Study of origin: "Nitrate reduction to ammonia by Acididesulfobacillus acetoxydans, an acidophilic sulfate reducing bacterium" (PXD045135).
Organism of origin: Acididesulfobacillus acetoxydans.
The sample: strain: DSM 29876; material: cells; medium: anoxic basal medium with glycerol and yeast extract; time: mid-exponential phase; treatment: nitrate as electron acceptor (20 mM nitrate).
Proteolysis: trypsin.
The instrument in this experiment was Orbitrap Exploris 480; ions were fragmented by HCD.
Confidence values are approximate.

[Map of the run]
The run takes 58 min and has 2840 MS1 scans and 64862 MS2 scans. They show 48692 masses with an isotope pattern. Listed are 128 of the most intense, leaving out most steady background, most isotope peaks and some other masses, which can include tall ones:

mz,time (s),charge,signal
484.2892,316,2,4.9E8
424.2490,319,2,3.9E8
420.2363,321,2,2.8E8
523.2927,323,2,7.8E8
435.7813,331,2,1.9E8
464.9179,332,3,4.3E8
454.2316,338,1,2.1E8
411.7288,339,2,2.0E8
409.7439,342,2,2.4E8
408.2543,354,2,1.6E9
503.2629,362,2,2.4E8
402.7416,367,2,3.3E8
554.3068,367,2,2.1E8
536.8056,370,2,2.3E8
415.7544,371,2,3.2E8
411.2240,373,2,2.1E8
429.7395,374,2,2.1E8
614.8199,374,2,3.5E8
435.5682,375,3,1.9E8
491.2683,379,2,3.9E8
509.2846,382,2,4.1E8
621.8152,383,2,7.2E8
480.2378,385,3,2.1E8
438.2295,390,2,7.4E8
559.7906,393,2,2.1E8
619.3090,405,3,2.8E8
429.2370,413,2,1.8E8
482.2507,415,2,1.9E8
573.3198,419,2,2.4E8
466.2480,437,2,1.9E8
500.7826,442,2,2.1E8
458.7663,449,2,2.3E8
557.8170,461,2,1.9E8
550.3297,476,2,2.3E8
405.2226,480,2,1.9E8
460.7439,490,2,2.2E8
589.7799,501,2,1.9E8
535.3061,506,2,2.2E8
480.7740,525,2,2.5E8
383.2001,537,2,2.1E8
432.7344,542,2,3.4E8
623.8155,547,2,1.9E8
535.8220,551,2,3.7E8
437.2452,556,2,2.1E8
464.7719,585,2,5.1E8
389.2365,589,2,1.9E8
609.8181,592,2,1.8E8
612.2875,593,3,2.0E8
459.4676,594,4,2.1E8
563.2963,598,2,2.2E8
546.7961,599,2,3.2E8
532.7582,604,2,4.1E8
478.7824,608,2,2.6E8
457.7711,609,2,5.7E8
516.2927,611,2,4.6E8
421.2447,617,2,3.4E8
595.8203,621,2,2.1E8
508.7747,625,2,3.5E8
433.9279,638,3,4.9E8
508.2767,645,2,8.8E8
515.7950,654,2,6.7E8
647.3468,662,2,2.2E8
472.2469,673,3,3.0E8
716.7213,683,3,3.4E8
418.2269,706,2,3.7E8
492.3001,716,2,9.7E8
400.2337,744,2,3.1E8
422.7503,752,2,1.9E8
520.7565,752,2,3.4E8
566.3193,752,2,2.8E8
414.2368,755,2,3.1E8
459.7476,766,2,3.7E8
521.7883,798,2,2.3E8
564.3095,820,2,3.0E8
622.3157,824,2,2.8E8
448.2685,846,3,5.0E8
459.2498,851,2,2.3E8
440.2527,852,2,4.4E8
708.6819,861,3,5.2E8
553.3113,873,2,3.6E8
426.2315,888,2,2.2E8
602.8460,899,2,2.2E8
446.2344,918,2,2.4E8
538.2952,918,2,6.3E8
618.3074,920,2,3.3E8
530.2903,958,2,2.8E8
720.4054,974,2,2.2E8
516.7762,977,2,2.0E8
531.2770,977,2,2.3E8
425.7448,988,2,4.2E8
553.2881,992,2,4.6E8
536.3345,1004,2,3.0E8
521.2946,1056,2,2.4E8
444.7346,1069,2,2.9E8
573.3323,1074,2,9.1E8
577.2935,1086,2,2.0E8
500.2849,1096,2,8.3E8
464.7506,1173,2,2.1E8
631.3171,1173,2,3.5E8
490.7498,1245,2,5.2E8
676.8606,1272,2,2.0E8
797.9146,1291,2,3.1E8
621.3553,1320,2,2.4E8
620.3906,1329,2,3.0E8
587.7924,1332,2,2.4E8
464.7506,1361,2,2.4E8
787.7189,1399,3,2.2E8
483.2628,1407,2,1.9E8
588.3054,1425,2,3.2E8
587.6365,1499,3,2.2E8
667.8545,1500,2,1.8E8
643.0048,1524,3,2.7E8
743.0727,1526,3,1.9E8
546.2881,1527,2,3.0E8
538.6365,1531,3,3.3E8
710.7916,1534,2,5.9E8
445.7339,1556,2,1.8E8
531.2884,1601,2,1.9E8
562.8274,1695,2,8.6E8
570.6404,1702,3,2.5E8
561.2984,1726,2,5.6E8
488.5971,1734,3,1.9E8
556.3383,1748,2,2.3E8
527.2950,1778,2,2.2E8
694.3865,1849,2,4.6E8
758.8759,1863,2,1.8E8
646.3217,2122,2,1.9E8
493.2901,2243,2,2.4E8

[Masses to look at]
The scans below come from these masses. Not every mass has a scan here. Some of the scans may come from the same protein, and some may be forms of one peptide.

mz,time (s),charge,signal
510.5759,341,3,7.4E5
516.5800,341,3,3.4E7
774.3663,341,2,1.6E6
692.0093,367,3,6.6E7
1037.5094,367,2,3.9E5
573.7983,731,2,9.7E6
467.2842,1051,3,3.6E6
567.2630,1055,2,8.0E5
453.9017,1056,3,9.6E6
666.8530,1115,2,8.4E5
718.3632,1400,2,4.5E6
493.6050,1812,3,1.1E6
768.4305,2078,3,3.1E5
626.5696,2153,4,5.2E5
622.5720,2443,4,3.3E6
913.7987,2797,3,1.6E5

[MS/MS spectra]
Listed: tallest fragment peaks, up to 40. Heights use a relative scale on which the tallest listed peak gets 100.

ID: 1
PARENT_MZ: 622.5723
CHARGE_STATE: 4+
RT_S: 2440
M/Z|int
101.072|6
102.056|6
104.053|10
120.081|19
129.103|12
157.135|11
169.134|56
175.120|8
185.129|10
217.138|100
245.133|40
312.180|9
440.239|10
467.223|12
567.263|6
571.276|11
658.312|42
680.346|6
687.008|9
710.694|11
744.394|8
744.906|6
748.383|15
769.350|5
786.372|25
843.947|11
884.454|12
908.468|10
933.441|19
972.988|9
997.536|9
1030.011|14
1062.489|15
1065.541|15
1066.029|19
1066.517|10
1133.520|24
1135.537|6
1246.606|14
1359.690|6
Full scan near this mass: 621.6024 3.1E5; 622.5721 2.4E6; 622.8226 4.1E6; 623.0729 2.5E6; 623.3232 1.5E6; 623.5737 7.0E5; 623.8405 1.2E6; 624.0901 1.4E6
Proposed peptides:
1. IMLANEEAQKIIAEFQSMQHR 99%
From: Control of competence regulator ComK, YlbF/YmcA (DEACI_2602, A0A8S0WZF5)
Annotation: 101.072 (Imm-Q) | 102.056 (Imm-E) | 104.053 (Imm-M) | 120.081 (Imm-F) | 157.135 (int(LA-CO)) | 175.120 (y1+) | 185.129 (int(LA)) | 217.138 (a2+) | 245.133 (b2+) | 312.180 (y2+) | 440.239 (y3+) | 467.223 (y7++) | 567.263 (y9++) | 571.276 (y4+) | 658.312 (y5+) | 680.346 (y11++) | 687.008 (y17+++) | 710.694 (y18+++) | 744.394 (y12++) | 748.383 (y19+++) | 769.350 (y6-NH3+) | 786.372 (y6+) | 843.947 (y14++) | 908.468 (y15++) | 933.441 (y7+) | 972.988 (y16++) | 1030.011 (y17++) | 1062.489 (y8+) | 1133.520 (y9+) | 1246.606 (y10+) | 1359.690 (y11+)

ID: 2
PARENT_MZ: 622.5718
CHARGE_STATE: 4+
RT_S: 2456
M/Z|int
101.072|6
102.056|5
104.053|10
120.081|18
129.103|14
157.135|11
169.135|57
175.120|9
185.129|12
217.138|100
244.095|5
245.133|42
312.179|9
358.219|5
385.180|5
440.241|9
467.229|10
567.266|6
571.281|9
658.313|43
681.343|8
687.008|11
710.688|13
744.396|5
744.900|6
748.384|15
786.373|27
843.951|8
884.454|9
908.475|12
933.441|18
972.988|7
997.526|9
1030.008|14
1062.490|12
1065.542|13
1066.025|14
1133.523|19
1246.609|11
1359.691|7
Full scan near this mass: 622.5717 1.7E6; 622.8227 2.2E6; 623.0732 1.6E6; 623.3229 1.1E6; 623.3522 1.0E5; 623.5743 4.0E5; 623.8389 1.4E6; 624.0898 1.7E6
Same precursor as scan 1 and at about the same time. Recurring here: that scan's y12++, y14++, y15++, y16++, y17++, y17+++, y18+++ and y19+++.
Proposed peptides:
1. IMLANEEAQKIIAEFQSMQHR 99%
From: Control of competence regulator ComK, YlbF/YmcA (DEACI_2602, A0A8S0WZF5)
Annotation: 101.072 (Imm-Q) | 102.056 (Imm-E) | 104.053 (Imm-M) | 120.081 (Imm-F) | 157.135 (int(LA-CO)) | 175.120 (y1+) | 185.129 (int(LA)) | 217.138 (a2+) | 244.095 (int(NE)) | 245.133 (b2+) | 312.179 (y2+) | 358.219 (b3+) | 385.180 (y6-NH3++) | 440.241 (y3+) | 467.229 (y7++) | 567.266 (y9++) | 571.281 (y4+) | 658.313 (y5+) | 687.008 (y17+++) | 710.688 (y18+++) | 744.396 (y12++) | 744.900 (y12++ 13C) | 748.384 (y19+++) | 786.373 (y6+) | 843.951 (y14++) | 908.475 (y15++) | 933.441 (y7+) | 972.988 (y16++) | 1030.008 (y17++) | 1062.490 (y8+) | 1065.542 (y18++) | 1133.523 (y9+) | 1246.609 (y10+) | 1359.691 (y11+)

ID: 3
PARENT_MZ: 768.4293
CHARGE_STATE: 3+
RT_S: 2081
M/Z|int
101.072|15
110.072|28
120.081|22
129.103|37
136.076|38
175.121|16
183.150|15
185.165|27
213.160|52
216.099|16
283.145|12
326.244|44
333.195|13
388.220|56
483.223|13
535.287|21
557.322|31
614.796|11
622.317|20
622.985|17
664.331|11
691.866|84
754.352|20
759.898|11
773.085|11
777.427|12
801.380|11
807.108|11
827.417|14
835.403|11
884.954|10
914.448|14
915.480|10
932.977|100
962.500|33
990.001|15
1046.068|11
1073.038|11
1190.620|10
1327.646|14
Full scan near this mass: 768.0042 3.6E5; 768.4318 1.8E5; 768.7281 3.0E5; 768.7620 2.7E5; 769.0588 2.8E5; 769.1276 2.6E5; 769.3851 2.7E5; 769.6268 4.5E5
Proposed peptides:
1. LVLLPNGVDPALFQPGDPERR 90%
From: Glycosyl transferase group 1 (DEACI_0250, A0A8S0WKU7)
Annotation: 101.072 (Imm-Q) | 120.081 (Imm-F) | 175.121 (y1+) | 185.165 (a2+) | 213.160 (b2+) | 326.244 (b3+) | 483.223 (int(PNGVD)) | 557.322 (y4+) | 691.866 (y12++) | 827.417 (y15++) | 932.977 (y17++) | 1046.068 (y19++)
Likely interfering peptide: SQEEAKQIAQDLGQELFPSGK/3 at m/z 768.39, with 216.099 (b2+) | 388.220 (y4+) | 801.380 (b7+) | 962.500 (y9+) | 1190.620 (y11+)

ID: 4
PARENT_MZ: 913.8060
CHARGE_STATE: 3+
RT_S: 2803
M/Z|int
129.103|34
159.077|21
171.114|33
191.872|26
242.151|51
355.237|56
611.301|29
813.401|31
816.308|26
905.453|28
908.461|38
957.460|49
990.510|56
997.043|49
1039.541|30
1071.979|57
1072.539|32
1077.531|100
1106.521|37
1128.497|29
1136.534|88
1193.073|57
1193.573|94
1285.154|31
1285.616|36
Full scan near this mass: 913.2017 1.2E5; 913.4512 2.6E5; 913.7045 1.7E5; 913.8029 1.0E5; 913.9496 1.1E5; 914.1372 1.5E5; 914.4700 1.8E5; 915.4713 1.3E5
Proposed peptides:
1. AVALIEETVENNPFISPYLQAQDR and a sodium ion in place of a proton (+21.982 Da), position not fixed by the fragments 40%
From: Control of competence regulator ComK, YlbF/YmcA (DEACI_2602, A0A8S0WZF5), if the peptide is right
Annotation: 171.114 (b2+) | 242.151 (b3+) | 355.237 (b4+) | 990.510 (y8+) | 1136.534 (y19++) | 1193.073 (y20++) | 1193.573 (y20++ 13C) | 1285.154 (y22++)

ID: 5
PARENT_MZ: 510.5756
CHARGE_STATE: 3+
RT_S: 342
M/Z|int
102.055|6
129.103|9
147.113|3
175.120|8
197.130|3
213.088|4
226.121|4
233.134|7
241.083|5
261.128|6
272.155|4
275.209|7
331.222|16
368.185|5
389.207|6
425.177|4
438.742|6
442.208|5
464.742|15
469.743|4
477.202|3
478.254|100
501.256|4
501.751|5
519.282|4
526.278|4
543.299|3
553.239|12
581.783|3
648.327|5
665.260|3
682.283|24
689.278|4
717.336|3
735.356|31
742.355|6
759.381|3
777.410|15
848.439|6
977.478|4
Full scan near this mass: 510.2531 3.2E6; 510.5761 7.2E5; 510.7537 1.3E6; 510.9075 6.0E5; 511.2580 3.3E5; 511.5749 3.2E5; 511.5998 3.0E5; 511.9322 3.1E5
Proposed peptides:
1. QE[Dehydrated]QGQEISEEDKK 60%
2. QEQGQE[Dehydrated]ISEEDKK 10%
The fragments leave the site open.
From: Control of competence regulator ComK, YlbF/YmcA (DEACI_2602, A0A8S0WZF5), if the peptide is right
Annotation (first sequence): 102.055 (Imm-E) | 129.103 (y1-H2O+) | 147.113 (y1+) | 275.209 (y2+) | 368.185 (y6++) | 425.177 (b4+) | 519.282 (y4+) | 553.239 (b5+) | 581.783 (y10++) | 648.327 (y5+) | 665.260 (b6-NH3+) | 682.283 (b6+) | 717.336 (y6-H2O+) | 735.356 (y6+) | 848.439 (y7+) | 977.478 (y8+)

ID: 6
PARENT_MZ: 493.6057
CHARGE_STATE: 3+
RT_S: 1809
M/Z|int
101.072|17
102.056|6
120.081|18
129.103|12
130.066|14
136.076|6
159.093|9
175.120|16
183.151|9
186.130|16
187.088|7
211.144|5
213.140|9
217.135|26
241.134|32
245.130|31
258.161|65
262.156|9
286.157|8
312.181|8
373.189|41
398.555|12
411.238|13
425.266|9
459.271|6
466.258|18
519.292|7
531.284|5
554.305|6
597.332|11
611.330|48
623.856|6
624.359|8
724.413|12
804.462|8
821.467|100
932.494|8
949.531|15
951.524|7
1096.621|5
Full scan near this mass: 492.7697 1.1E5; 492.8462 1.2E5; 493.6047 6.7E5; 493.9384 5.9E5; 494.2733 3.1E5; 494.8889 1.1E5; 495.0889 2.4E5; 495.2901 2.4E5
Proposed peptides:
1. WVPFQPLGEIHR 99%
From: Glycosyl transferase group 1 (DEACI_0250, A0A8S0WKU7)
Annotation: 101.072 (Imm-Q) | 102.056 (Imm-E) | 120.081 (Imm-F) | 159.093 (Imm-W) | 175.120 (y1+) | 183.151 (int(PL-CO)) | 211.144 (int(PL)) | 213.140 (y3++) | 217.135 (int(PF-CO)) | 245.130 (int(PF)) | 258.161 (a2+) | 286.157 (b2+) | 312.181 (y2+) | 373.189 (int(PFQ)) | 398.555 (y10+++) | 411.238 (y7++) | 425.266 (y3+) | 466.258 (y8-H2O++) | 554.305 (y4+) | 597.332 (y10++) | 611.330 (y5+) | 724.413 (y6+) | 821.467 (y7+) | 932.494 (y8-NH3+) | 949.531 (y8+)

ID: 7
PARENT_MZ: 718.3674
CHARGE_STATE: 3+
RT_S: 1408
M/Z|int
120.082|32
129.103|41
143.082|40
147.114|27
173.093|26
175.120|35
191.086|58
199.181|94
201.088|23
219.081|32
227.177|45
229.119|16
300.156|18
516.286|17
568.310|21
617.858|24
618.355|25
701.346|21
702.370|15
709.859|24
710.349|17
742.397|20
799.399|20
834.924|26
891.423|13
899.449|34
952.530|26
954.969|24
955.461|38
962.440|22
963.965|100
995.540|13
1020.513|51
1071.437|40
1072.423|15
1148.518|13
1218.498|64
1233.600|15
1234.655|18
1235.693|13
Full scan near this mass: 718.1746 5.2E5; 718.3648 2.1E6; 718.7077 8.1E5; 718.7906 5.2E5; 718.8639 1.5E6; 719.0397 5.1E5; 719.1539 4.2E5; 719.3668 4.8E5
Proposed peptides:
1. ILEEADEETKKEYSDILK 90%
From: Universal stress protein (DEACI_1018, A0A8S0Y263)
Annotation: 129.103 (y1-H2O+) | 147.114 (y1+) | 199.181 (a2+) | 227.177 (b2+) | 799.399 (y13++) | 834.924 (y14++) | 899.449 (y15++) | 954.969 (y16-H2O++) | 955.461 (y16-NH3++) | 963.965 (y16++) | 995.540 (y8+) | 1020.513 (y17++)

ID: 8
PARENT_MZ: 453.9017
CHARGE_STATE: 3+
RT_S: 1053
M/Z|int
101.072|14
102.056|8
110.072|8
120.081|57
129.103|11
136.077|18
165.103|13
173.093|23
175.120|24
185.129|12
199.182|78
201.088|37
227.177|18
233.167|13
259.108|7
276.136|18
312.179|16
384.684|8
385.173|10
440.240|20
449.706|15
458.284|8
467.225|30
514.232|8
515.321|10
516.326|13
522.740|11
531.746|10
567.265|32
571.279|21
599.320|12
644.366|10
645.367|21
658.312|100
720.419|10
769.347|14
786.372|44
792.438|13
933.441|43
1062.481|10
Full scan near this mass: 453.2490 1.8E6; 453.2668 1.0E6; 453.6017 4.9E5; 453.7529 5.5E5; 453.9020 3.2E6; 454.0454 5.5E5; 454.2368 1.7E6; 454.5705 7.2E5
Relative to scan 2, the neutral mass is about 1127.57 Da lighter. The peaks in common include that scan's y3+, y4+, y5+, y6+, y7+, y7++, y8+ and y9++.
Proposed peptides:
1. IIAEFQSMQHR 99%
From: Control of competence regulator ComK, YlbF/YmcA (DEACI_2602, A0A8S0WZF5)
Annotation: 101.072 (Imm-Q) | 102.056 (Imm-E) | 110.072 (Imm-H) | 120.081 (Imm-F) | 173.093 (int(AE-CO)) | 175.120 (y1+) | 185.129 (int(IA)) | 199.182 (a2+) | 201.088 (int(AE)) | 227.177 (b2+) | 276.136 (int(FQ)) | 312.179 (y2+) | 384.684 (y6-H2O++) | 385.173 (y6-NH3++) | 440.240 (y3+) | 467.225 (y7++) | 522.740 (y8-H2O++) | 531.746 (y8++) | 567.265 (y9++) | 571.279 (y4+) | 658.312 (y5+) | 769.347 (y6-NH3+) | 786.372 (y6+) | 933.441 (y7+) | 1062.481 (y8+)

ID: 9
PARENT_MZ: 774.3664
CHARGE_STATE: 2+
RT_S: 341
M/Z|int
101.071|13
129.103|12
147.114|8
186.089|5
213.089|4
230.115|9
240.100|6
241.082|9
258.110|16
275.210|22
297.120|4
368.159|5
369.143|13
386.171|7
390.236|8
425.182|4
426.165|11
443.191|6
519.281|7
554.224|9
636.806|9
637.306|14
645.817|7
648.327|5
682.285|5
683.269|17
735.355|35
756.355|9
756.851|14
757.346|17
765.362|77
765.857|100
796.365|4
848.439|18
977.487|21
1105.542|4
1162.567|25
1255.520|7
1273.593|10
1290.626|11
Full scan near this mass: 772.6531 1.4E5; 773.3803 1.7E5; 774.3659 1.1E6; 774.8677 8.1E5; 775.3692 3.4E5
Proposed peptides:
1. QEQGQEISEEDKK 99%
From: Control of competence regulator ComK, YlbF/YmcA (DEACI_2602, A0A8S0WZF5)
Annotation: 101.071 (a1+) | 129.103 (y1-H2O+) | 147.114 (y1+) | 186.089 (int(QG)) | 230.115 (a2+) | 240.100 (b2-H2O+) | 241.082 (b2-NH3+) | 258.110 (b2+) | 275.210 (y2+) | 368.159 (b3-H2O+) | 369.143 (b3-NH3+) | 386.171 (b3+) | 390.236 (y3+) | 425.182 (b4-H2O+) | 426.165 (b4-NH3+) | 443.191 (b4+) | 519.281 (y4+) | 554.224 (b5-NH3+) | 636.806 (y11-H2O++) | 637.306 (y11-NH3++) | 645.817 (y11++) | 648.327 (y5+) | 682.285 (b6-H2O+) | 683.269 (b6-NH3+) | 735.355 (y6+) | 765.362 (parent-H2O++) | 765.857 (parent-NH3++) | 848.439 (y7+) | 977.487 (y8+) | 1105.542 (y9+) | 1162.567 (y10+) | 1255.520 (b11-H2O+) | 1273.593 (y11-NH3+) | 1290.626 (y11+)

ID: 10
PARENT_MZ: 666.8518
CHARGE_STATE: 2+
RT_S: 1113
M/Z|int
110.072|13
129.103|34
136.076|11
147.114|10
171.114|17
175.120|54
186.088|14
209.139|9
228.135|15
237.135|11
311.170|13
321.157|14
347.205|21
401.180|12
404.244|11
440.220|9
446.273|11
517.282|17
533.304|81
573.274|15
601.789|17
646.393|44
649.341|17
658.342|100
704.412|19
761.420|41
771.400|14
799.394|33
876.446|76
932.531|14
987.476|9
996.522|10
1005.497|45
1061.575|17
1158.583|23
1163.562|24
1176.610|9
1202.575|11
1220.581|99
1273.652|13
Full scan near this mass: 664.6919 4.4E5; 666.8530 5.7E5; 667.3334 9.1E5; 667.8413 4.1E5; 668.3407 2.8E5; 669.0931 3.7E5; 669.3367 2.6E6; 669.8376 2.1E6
Proposed peptides:
1. RDEVEGIPVYR 99%
From: Glycosyl transferase group 1 (DEACI_0250, A0A8S0WKU7)
Annotation: 136.076 (Imm-Y) | 175.120 (y1+) | 321.157 (y2-NH3+) | 401.180 (b3+) | 440.220 (b8-NH3++) | 517.282 (y4-NH3+) | 658.342 (parent-NH3++) | 704.412 (y6+) | 771.400 (a7+) | 799.394 (b7+) | 932.531 (y8+) | 1061.575 (y9+) | 1158.583 (b10+) | 1176.610 (y10+)
Likely interfering peptide: IGGTEDDISVTAR/2 at m/z 667.34, with 171.114 (b2+) | 228.135 (b3+) | 347.205 (y3+) | 446.273 (y4+) | 533.304 (y5+) | 646.393 (y6+) | 761.420 (y7+) | 876.446 (y8+) | 1005.497 (y9+) | 1163.562 (y11+) | 1220.581 (y12+)

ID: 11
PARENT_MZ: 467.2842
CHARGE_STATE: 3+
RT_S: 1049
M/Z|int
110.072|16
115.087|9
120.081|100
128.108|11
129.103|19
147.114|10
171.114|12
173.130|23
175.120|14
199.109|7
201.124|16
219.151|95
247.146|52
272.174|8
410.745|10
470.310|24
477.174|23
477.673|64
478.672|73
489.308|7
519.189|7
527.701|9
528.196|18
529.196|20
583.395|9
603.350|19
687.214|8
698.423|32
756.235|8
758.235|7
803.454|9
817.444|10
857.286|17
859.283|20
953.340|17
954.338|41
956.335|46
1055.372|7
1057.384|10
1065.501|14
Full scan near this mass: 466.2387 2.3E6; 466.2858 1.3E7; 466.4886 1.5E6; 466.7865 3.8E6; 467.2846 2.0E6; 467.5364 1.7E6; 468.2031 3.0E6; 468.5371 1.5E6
Proposed peptides:
1. RLLSLDVNDVKK 90%
From: 5-methylthioadenosine/S-adenosylhomocysteine deaminase (DEACI_0277, A0A8S0Y4I4)
Annotation: 129.103 (y1-H2O+) | 147.114 (y1+) | 470.310 (b4+) | 489.308 (y4+) | 583.395 (b5+) | 603.350 (y5+) | 698.423 (b6+) | 817.444 (y7+)

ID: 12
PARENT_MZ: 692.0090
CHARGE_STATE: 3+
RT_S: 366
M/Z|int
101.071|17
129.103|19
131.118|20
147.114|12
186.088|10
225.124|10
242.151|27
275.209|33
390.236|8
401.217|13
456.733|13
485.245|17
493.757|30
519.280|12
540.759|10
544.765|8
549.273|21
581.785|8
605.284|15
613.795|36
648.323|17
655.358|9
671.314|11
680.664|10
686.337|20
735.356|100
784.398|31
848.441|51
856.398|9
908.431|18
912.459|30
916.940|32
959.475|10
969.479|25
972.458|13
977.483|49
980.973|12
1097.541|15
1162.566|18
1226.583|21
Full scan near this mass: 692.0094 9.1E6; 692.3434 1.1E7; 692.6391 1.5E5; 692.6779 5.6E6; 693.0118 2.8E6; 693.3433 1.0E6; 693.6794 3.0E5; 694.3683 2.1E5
Against scan 9, the neutral mass is about 526.29 Da heavier. Recurring here: scan 9's y2+, y3+, y4+, y5+, y6+, y7+, y8+ and y10+. Moved by the same mass: scan 9's b2+ to 784.398 (b6+ here), b3+ to 912.459 (b7+ here), b4+ to 969.479 (b8+ here).
Proposed peptides:
1. LQERQEQGQEISEEDKK 99%
From: Control of competence regulator ComK, YlbF/YmcA (DEACI_2602, A0A8S0WZF5)
Annotation: 101.071 (Imm-Q) | 129.103 (y1-H2O+) | 147.114 (y1+) | 186.088 (int(QG)) | 225.124 (b2-NH3+) | 242.151 (b2+) | 275.209 (y2+) | 390.236 (y3+) | 456.733 (b7++) | 485.245 (b8++) | 519.280 (y4+) | 540.759 (b9-NH3++) | 544.765 (y9-NH3++) | 549.273 (b9++) | 581.785 (y10++) | 605.284 (b10-NH3++) | 613.795 (b10++) | 648.323 (y5+) | 655.358 (b5+) | 686.337 (parent-NH3+++) | 735.356 (y6+) | 784.398 (b6+) | 848.441 (y7+) | 908.431 (y15-NH3++) | 912.459 (b7+) | 916.940 (y15++) | 959.475 (y8-H2O+) | 969.479 (b8+) | 972.458 (y16-NH3++) | 977.483 (y8+) | 980.973 (y16++) | 1097.541 (b9+) | 1162.566 (y10+) | 1226.583 (b10+)

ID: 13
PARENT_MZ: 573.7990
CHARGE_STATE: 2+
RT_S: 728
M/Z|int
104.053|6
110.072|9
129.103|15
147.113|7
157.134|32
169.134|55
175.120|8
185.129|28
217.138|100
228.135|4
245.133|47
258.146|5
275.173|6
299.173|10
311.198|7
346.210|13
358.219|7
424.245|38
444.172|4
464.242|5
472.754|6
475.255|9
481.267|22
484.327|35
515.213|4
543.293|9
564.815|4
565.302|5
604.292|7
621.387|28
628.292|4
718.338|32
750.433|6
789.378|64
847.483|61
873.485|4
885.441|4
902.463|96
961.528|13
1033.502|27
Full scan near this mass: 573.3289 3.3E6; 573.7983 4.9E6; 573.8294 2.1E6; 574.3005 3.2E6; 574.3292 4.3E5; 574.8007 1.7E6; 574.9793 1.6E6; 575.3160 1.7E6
Proposed peptides:
1. IMLANEEAQK 99%
From: Control of competence regulator ComK, YlbF/YmcA (DEACI_2602, A0A8S0WZF5)
Annotation: 104.053 (Imm-M) | 129.103 (y1-H2O+) | 147.113 (y1+) | 217.138 (a2+) | 245.133 (b2+) | 258.146 (y2-NH3+) | 275.173 (y2+) | 346.210 (y3+) | 358.219 (b3+) | 444.172 (int(ANEE)) | 475.255 (y4+) | 543.293 (b5+) | 604.292 (y5+) | 718.338 (y6+) | 789.378 (y7+) | 885.441 (y8-NH3+) | 902.463 (y8+) | 1033.502 (y9+)
Likely interfering peptide: ALNPEHPVLR/2 at m/z 573.33, with 175.120 (y1+) | 185.129 (b2+) | 299.173 (b3+) | 484.327 (y4+) | 621.387 (y5+) | 750.433 (y6+) | 847.483 (y7+) | 961.528 (y8+)

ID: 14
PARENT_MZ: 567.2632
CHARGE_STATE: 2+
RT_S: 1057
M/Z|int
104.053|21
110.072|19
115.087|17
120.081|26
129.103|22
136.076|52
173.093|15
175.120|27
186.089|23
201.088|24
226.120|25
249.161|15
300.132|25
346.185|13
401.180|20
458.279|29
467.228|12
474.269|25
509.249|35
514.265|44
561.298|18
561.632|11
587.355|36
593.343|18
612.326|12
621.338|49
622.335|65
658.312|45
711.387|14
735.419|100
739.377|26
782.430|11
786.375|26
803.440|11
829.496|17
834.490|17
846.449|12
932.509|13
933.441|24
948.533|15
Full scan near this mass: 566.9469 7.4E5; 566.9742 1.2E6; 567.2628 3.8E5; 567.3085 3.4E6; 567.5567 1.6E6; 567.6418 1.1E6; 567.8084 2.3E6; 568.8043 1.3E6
Against scan 8, this peptide measures about 226.17 Da lighter. The two peak together, so the shorter may have broken off the longer in the ion source. The peaks in common include that scan's y1+, y5+, y6+, y7+ and y7++.
Proposed peptides:
1. AEFQSMQHR 98%
From: Control of competence regulator ComK, YlbF/YmcA (DEACI_2602, A0A8S0WZF5)
Annotation: 104.053 (Imm-M) | 110.072 (Imm-H) | 120.081 (Imm-F) | 173.093 (a2+) | 175.120 (y1+) | 201.088 (b2+) | 467.228 (y7++) | 658.312 (y5+) | 786.375 (y6+) | 933.441 (y7+)

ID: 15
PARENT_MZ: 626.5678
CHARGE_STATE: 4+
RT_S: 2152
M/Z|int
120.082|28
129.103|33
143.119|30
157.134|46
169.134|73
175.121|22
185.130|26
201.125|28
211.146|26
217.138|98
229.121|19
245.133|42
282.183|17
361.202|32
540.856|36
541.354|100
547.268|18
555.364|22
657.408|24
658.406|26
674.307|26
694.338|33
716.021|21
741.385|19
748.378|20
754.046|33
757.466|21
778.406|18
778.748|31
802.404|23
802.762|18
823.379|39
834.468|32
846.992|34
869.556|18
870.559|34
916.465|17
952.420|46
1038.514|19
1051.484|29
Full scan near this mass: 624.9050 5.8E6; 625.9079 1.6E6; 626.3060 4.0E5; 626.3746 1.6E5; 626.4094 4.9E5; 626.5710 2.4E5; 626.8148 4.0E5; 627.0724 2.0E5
Relative to scan 1, the neutral mass is about 15.98 Da heavier. Recurring here: that scan's b2+ and y1+. Moved by the same mass, divided by the ion's charge: scan 1's y5+ to 674.307, y15++ to 916.465, y18+++ to 716.021.
Proposed peptides:
1. IMLANEEAQKIIAEFQSM[Oxidation]QHR 90%
From: Control of competence regulator ComK, YlbF/YmcA (DEACI_2602, A0A8S0WZF5)
Annotation: 120.082 (Imm-F) | 175.121 (y1+) | 217.138 (a2+) | 245.133 (b2+) | 674.307 (y5+) | 716.021 (y18+++) | 916.465 (y15++)
Likely interfering peptide: LSVEEFADWR/2 at m/z 626.31, with 201.125 (b2+) | 361.202 (y2+) | 547.268 (y4+) | 694.338 (y5+) | 823.379 (y6+) | 952.420 (y7+) | 1051.484 (y8+)

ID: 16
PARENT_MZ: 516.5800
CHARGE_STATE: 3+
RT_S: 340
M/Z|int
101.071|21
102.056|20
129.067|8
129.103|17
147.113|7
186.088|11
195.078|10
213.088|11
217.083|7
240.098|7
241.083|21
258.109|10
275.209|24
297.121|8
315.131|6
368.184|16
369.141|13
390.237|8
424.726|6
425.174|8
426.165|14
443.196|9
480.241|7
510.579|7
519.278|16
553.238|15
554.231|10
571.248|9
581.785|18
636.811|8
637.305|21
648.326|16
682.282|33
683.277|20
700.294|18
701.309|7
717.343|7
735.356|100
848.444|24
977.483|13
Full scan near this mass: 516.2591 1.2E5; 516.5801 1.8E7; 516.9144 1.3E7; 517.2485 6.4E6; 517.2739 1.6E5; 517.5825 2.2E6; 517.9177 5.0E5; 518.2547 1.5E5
The same neutral mass as scan 9, in a different charge state and at about the same time. Shared peaks include scan 9's y1+, y2+, y3+, y4+, y5+, y6+, y7+ and y8+.
Proposed peptides:
1. QEQGQEISEEDKK 99%
From: Control of competence regulator ComK, YlbF/YmcA (DEACI_2602, A0A8S0WZF5)
Annotation: 101.071 (a1+) | 102.056 (Imm-E) | 129.103 (y1-H2O+) | 147.113 (y1+) | 186.088 (int(QG)) | 217.083 (int(SE)) | 240.098 (b2-H2O+) | 241.083 (b2-NH3+) | 258.109 (b2+) | 275.209 (y2+) | 297.121 (int(EQG-H2O)) | 315.131 (int(EQG)) | 368.184 (y6++) | 369.141 (b3-NH3+) | 390.237 (y3+) | 424.726 (y7++) | 425.174 (b4-H2O+) | 426.165 (b4-NH3+) | 443.196 (b4+) | 480.241 (y8-H2O++) | 510.579 (parent-H2O+++) | 519.278 (y4+) | 553.238 (b5-H2O+) | 554.231 (b5-NH3+) | 571.248 (b5+) | 581.785 (y10++) | 636.811 (y11-H2O++) | 637.305 (y11-NH3++) | 648.326 (y5+) | 682.282 (b6-H2O+) | 683.277 (b6-NH3+) | 700.294 (b6+) | 701.309 (b12++) | 717.343 (y6-H2O+) | 735.356 (y6+) | 848.444 (y7+) | 977.483 (y8+)

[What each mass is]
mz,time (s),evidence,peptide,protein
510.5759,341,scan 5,QE[Dehydrated]QGQEISEEDKK (uncertain),"Control of competence regulator ComK, YlbF/YmcA (A0A8S0WZF5), if the peptide is right"
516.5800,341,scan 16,QEQGQEISEEDKK,"Control of competence regulator ComK, YlbF/YmcA (A0A8S0WZF5)"
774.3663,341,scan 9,QEQGQEISEEDKK,"Control of competence regulator ComK, YlbF/YmcA (A0A8S0WZF5)"
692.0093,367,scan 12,LQERQEQGQEISEEDKK,"Control of competence regulator ComK, YlbF/YmcA (A0A8S0WZF5)"
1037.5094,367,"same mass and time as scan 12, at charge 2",LQERQEQGQEISEEDKK,"Control of competence regulator ComK, YlbF/YmcA (A0A8S0WZF5)"
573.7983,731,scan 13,IMLANEEAQK,"Control of competence regulator ComK, YlbF/YmcA (A0A8S0WZF5)"
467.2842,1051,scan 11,RLLSLDVNDVKK,5-methylthioadenosine/S-adenosylhomocysteine deaminase (A0A8S0Y4I4)
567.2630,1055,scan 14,AEFQSMQHR,"Control of competence regulator ComK, YlbF/YmcA (A0A8S0WZF5)"
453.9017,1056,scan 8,IIAEFQSMQHR,"Control of competence regulator ComK, YlbF/YmcA (A0A8S0WZF5)"
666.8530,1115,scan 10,RDEVEGIPVYR,Glycosyl transferase group 1 (A0A8S0WKU7)
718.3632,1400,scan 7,ILEEADEETKKEYSDILK,Universal stress protein (A0A8S0Y263)
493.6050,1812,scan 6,WVPFQPLGEIHR,Glycosyl transferase group 1 (A0A8S0WKU7)
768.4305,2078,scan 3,LVLLPNGVDPALFQPGDPERR,Glycosyl transferase group 1 (A0A8S0WKU7)
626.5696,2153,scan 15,IMLANEEAQKIIAEFQSM[Oxidation]QHR,"Control of competence regulator ComK, YlbF/YmcA (A0A8S0WZF5)"
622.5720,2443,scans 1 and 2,IMLANEEAQKIIAEFQSMQHR,"Control of competence regulator ComK, YlbF/YmcA (A0A8S0WZF5)"
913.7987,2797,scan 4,AVALIEETVENNPFISPYLQAQDR with a sodium ion in place of a proton (+21.982 Da) (unlocalised) (only a guess),"Control of competence regulator ComK, YlbF/YmcA (A0A8S0WZF5), if the peptide is right"

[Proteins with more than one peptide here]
- Scans 1, 2, 8, 9, 12, 13, 14, 15 and 16: 6 peptides of Control of competence regulator ComK, YlbF/YmcA (DEACI_2602, A0A8S0WZF5). These scans cover residues 34-71 of its 137 residues. Scans 4 and 5 may belong here too.
- Scans 3, 6 and 10: 3 peptides of Glycosyl transferase group 1 (DEACI_0250, A0A8S0WKU7). These scans cover residues 60-70, 194-214 and 286-297 of its 451 residues.